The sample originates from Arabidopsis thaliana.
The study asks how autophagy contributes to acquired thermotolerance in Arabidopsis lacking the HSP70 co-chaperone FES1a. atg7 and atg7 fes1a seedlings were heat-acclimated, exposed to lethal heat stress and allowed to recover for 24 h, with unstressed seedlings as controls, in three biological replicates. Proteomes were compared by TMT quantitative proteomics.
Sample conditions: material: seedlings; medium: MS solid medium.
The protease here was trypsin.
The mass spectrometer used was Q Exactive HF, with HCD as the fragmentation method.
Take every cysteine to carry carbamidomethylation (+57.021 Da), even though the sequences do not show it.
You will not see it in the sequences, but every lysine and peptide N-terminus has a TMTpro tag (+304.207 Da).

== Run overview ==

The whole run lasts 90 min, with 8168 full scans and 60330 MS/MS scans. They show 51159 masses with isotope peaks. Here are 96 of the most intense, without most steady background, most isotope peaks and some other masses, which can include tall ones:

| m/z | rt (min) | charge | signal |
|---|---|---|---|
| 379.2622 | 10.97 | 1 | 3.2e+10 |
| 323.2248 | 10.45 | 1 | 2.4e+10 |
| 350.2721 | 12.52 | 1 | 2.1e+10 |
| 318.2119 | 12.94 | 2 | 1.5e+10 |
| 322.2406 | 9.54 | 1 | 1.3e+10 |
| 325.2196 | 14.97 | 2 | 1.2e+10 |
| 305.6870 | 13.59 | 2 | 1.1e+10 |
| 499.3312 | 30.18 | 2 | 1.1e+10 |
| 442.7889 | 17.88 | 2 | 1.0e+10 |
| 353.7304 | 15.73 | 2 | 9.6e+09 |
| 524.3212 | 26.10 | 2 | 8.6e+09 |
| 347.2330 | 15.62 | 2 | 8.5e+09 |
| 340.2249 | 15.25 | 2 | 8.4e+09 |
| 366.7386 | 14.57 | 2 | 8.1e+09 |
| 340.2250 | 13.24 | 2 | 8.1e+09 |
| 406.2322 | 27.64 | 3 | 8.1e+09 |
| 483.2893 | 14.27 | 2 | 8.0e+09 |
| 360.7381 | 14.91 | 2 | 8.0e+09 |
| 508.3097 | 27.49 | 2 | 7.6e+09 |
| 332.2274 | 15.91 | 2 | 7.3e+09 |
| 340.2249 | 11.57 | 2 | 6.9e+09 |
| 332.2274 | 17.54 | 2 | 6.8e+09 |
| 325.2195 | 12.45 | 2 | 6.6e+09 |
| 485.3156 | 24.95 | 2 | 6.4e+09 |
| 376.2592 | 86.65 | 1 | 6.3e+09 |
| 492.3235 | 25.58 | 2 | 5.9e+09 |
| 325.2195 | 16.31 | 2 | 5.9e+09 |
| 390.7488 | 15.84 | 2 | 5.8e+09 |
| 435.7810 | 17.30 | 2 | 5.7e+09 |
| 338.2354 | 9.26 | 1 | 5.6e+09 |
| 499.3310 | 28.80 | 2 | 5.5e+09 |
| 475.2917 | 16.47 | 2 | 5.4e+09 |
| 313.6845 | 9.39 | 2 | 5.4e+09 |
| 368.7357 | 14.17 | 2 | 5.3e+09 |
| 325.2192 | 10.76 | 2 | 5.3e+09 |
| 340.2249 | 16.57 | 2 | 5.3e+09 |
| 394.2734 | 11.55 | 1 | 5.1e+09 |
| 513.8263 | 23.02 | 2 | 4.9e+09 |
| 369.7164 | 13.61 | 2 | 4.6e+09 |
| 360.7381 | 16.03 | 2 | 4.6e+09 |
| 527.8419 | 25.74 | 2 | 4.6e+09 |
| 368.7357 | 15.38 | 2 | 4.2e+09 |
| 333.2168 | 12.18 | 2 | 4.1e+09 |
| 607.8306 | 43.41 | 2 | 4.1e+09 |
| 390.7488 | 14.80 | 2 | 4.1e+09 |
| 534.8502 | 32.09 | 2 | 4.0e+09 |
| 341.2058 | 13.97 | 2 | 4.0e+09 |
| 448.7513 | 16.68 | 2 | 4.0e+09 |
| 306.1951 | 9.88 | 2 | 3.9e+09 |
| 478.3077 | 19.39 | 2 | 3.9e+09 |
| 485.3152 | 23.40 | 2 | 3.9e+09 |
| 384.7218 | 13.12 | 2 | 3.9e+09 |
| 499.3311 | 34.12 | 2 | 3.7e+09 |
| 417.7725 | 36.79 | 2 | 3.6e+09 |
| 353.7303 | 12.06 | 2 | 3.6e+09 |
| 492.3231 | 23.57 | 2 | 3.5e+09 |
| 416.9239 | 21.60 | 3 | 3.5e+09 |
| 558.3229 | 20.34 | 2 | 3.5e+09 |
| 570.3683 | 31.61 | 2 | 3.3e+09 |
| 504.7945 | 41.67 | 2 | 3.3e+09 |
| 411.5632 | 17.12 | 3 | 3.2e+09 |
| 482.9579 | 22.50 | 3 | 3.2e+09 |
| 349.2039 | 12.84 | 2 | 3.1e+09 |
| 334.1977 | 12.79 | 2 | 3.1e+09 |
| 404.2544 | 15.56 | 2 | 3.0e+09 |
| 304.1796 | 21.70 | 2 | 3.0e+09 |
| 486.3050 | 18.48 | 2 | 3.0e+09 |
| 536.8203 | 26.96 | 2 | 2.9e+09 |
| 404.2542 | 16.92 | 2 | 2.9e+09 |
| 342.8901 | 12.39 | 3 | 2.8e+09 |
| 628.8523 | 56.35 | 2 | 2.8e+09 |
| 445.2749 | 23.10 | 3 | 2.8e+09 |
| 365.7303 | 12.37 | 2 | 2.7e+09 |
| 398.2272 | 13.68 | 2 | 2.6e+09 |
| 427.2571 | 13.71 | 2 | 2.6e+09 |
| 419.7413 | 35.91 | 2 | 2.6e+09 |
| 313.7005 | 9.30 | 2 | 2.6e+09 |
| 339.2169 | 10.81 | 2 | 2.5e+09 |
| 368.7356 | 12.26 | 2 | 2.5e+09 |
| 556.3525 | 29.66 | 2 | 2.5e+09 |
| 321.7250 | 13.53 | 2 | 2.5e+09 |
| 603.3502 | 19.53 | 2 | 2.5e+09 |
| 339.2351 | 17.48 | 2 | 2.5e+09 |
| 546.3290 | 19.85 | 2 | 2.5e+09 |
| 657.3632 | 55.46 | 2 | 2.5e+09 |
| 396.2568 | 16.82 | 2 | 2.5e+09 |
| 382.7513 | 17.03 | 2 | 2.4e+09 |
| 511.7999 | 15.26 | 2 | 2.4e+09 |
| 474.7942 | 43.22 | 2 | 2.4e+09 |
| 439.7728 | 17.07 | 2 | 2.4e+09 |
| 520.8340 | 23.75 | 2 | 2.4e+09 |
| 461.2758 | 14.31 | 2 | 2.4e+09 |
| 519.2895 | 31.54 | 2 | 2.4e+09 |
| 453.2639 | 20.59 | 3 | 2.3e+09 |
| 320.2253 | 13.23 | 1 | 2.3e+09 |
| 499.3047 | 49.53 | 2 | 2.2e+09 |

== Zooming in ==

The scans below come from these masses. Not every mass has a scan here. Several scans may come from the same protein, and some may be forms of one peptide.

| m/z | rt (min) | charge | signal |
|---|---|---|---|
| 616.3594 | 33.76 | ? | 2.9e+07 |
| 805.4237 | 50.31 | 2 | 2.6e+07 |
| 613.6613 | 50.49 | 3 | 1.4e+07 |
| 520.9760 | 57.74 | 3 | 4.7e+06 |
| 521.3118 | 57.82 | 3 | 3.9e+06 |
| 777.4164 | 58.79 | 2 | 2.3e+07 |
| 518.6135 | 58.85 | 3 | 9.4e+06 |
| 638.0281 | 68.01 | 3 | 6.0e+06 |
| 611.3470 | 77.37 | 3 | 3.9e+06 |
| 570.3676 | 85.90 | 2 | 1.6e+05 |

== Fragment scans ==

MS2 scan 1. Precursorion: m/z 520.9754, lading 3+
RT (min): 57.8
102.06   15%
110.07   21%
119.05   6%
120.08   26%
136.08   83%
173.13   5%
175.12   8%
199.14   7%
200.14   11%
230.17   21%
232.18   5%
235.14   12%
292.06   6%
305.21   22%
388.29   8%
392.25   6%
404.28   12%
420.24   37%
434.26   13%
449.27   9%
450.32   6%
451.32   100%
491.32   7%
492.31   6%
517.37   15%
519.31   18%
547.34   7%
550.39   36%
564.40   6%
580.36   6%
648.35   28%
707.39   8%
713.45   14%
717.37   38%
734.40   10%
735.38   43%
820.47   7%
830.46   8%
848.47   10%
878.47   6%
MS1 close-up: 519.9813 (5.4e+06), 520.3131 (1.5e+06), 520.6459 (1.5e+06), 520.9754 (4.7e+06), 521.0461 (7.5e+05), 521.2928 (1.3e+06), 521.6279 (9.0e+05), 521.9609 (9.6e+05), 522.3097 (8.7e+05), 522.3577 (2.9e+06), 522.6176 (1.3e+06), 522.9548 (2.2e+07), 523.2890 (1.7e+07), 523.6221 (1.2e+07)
Ranked matches:
1. DVESIYVK, high, 99%
Assigned peaks:
  102.06 immonium E
  136.08 immonium Y
  305.21 whole tag
  392.25 a1
  420.24 b1
  451.32 y1
  491.32 a2
  519.31 b2
  550.39 y2
  648.35 b3
  707.39 a4
  713.45 y3
  717.37 b4-H2O
  735.38 b4
  820.47 a5
  830.46 b5-H2O
  848.47 b5

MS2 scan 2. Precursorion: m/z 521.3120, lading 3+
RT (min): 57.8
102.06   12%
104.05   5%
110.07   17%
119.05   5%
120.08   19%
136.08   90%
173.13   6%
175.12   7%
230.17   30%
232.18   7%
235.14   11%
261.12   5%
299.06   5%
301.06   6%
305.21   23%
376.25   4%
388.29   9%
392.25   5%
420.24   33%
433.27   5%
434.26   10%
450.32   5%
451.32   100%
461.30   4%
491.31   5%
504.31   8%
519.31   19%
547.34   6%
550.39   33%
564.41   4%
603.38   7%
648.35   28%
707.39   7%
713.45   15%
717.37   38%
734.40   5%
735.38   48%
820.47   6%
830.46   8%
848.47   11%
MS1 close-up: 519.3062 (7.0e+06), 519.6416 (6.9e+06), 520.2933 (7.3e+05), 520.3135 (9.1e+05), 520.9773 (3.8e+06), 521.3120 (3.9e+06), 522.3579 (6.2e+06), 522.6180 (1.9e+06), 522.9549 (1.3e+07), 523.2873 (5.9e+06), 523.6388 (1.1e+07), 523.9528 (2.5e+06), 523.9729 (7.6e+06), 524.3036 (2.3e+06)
Ranked matches:
1. DVESIYVK at M+1, high, 99%
Assigned peaks:
  102.06 immonium E
  136.08 immonium Y
  305.21 whole tag
  392.25 a1
  420.24 b1
  451.32 y1
  491.31 a2
  519.31 b2
  550.39 y2
  648.35 b3
  707.39 a4
  713.45 y3
  717.37 b4-H2O
  735.38 b4
  820.47 a5
  830.46 b5-H2O
  848.47 b5

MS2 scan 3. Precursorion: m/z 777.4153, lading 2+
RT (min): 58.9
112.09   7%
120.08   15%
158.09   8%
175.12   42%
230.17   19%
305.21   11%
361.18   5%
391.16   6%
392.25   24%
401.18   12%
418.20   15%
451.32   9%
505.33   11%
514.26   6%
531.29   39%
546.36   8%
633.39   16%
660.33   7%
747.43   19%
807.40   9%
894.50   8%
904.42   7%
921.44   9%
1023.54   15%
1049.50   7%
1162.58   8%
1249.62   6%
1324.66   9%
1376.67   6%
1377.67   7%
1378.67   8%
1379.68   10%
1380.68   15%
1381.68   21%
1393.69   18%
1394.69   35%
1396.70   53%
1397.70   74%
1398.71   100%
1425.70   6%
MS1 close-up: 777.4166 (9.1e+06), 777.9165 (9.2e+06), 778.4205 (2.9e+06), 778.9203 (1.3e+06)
Ranked matches:
1. SLQNFEIGGER, high, 99%
Assigned peaks:
  112.09 immonium R-NH3
  120.08 immonium F
  158.09 y1-NH3
  175.12 y1
  305.21 whole tag
  361.18 y3
  391.16 internal-NFE
  392.25 b1
  401.18 y4-NH3
  418.20 y4
  505.33 b2
  514.26 y5-NH3
  531.29 y5
  633.39 b3
  660.33 y6
  747.43 b4
  807.40 y7
  894.50 b5
  904.42 y8-NH3
  921.44 y8
  1023.54 b6
  1049.50 y9
  1162.58 y10

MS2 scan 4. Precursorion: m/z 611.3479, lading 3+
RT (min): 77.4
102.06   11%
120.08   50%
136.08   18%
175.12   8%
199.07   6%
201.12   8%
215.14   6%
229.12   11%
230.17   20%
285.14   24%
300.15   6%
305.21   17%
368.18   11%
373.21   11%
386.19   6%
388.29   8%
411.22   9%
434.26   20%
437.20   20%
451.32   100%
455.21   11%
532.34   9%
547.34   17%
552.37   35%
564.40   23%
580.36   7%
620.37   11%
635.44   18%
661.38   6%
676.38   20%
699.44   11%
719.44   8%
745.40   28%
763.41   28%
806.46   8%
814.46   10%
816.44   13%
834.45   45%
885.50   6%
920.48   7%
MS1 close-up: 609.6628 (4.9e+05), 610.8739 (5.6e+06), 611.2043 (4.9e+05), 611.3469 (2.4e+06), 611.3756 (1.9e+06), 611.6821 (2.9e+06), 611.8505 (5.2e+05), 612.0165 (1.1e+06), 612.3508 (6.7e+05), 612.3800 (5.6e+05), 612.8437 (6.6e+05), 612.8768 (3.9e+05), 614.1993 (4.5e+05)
Ranked matches:
1. ELESAIADFTK, high, 99%
Assigned peaks:
  102.06 immonium E
  120.08 immonium F
  300.15 internal-IAD
  305.21 whole tag
  434.26 b1
  451.32 y1
  547.34 b2
  552.37 y2
  676.38 b3
  699.44 y3
  745.40 b4-H2O
  763.41 b4
  806.46 a5
  814.46 y4
  816.44 b5-H2O
  834.45 b5
  885.50 y5

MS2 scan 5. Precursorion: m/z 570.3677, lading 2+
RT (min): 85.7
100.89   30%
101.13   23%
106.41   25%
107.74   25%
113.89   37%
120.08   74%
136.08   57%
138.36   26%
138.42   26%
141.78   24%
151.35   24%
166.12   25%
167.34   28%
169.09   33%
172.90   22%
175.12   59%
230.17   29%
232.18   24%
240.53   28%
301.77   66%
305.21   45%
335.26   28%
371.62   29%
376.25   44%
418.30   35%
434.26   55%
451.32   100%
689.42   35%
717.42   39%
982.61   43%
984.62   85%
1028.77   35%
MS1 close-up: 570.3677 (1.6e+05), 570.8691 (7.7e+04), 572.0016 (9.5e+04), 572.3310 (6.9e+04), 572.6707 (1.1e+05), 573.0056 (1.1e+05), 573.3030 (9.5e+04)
Ranked matches: unidentified

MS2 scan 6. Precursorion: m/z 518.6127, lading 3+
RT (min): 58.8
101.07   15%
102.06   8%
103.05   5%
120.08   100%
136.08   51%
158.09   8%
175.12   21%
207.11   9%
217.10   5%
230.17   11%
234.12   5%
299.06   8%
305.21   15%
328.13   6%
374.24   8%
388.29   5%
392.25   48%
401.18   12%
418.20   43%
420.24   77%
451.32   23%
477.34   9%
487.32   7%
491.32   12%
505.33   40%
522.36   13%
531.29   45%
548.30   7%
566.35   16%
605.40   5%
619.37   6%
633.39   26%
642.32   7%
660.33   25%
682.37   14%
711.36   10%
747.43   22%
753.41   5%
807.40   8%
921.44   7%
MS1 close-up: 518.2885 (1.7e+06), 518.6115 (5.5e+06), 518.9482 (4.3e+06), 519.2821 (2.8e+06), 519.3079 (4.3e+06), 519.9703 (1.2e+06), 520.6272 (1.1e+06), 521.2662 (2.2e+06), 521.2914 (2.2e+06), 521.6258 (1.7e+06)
Same neutral mass as scan 3, in a different charge state and at about the same time. Shared peaks include that scan's b3, b4, y1, y4, y5, y6, y7 and y8.
Ranked matches:
1. SLQNFEIGGER, high, 99%
Assigned peaks:
  101.07 immonium Q
  102.06 immonium E
  120.08 immonium F
  158.09 y1-NH3
  175.12 y1
  305.21 whole tag
  392.25 b1
  401.18 y4-NH3
  418.20 y4
  477.34 a2
  487.32 b2-H2O
  505.33 b2
  531.29 y5
  605.40 a3
  633.39 b3
  642.32 y6-H2O
  660.33 y6
  747.43 b4
  807.40 y7
  921.44 y8

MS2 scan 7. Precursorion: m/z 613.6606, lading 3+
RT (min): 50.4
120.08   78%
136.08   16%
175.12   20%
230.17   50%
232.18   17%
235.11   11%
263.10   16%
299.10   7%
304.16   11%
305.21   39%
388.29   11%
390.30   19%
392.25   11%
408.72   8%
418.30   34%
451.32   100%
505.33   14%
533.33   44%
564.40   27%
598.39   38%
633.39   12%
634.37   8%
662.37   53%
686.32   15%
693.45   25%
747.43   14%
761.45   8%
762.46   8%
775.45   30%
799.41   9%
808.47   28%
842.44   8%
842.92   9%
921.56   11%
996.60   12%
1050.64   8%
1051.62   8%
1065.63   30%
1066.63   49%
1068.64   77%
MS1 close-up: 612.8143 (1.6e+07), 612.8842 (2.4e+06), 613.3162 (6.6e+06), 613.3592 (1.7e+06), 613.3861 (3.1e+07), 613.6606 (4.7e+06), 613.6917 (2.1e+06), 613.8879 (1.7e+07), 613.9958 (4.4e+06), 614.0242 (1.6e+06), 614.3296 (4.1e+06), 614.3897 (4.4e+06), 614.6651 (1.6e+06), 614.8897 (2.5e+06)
Compared with scan 6, the neutral mass is about 285.14 Da heavier. Shared peaks include that scan's b1, b2, b3, b4 and y1.
Ranked matches:
1. SLQNFEIGGERER, high, 99%
Assigned peaks:
  120.08 immonium F
  175.12 y1
  304.16 y2
  305.21 whole tag
  392.25 b1
  408.72 y7++
  505.33 b2
  633.39 b3
  686.32 y6-NH3
  747.43 b4
  799.41 y7-NH3

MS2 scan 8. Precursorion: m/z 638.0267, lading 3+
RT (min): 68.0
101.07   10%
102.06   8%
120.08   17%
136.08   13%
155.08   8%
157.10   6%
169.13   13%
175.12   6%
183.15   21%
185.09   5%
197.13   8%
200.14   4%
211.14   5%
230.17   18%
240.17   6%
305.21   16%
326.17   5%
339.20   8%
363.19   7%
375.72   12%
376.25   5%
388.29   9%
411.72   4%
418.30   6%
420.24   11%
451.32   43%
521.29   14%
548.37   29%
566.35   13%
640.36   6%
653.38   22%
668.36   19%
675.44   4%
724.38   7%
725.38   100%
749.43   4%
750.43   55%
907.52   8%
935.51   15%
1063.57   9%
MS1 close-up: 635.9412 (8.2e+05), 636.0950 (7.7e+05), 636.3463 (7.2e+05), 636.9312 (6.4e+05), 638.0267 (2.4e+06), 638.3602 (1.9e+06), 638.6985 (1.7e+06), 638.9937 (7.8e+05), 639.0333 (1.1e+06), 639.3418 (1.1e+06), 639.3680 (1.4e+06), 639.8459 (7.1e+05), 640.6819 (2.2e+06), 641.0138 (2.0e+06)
Ranked matches:
1. DTFGPIQVPSDK, high, 99%
Assigned peaks:
  101.07 immonium Q
  120.08 immonium F
  155.08 internal-GP
  157.10 internal-PS-CO
  169.13 internal-VP-CO
  183.15 internal-PI-CO
  185.09 internal-PS
  197.13 internal-VP
  211.14 internal-PI
  305.21 whole tag
  339.20 internal-PIQ
  375.72 y4++
  420.24 b1
  451.32 y1
  521.29 b2
  566.35 y2
  640.36 a3
  653.38 y3
  668.36 b3
  725.38 b4
  750.43 y4
  907.52 a6
  935.51 b6
  1063.57 b7

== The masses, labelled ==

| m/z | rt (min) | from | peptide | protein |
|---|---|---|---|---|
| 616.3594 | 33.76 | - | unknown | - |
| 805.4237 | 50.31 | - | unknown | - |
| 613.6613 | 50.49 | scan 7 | SLQNFEIGGERER | FUM1 |
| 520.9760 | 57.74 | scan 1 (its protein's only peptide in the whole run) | DVESIYVK | KO (rests on one peptide) |
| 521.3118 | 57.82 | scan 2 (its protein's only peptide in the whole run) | DVESIYVK at M+1 | KO (rests on one peptide) |
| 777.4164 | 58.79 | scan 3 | SLQNFEIGGER | FUM1 |
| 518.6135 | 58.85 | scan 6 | SLQNFEIGGER | FUM1 |
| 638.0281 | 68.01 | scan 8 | DTFGPIQVPSDK | FUM1 (or a close relative) |
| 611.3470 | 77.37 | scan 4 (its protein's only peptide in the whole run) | ELESAIADFTK | SRFR1 (rests on one peptide) |
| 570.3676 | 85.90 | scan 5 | unknown | - |

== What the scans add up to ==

- Scans 3, 6, 7 and 8: 3 peptides of Fumarate hydratase 1, mitochondrial (FUM1, P93033). These scans cover residues 37-48 and 57-69 of its 492 residues. 1 of the peptides could also come from a close relative.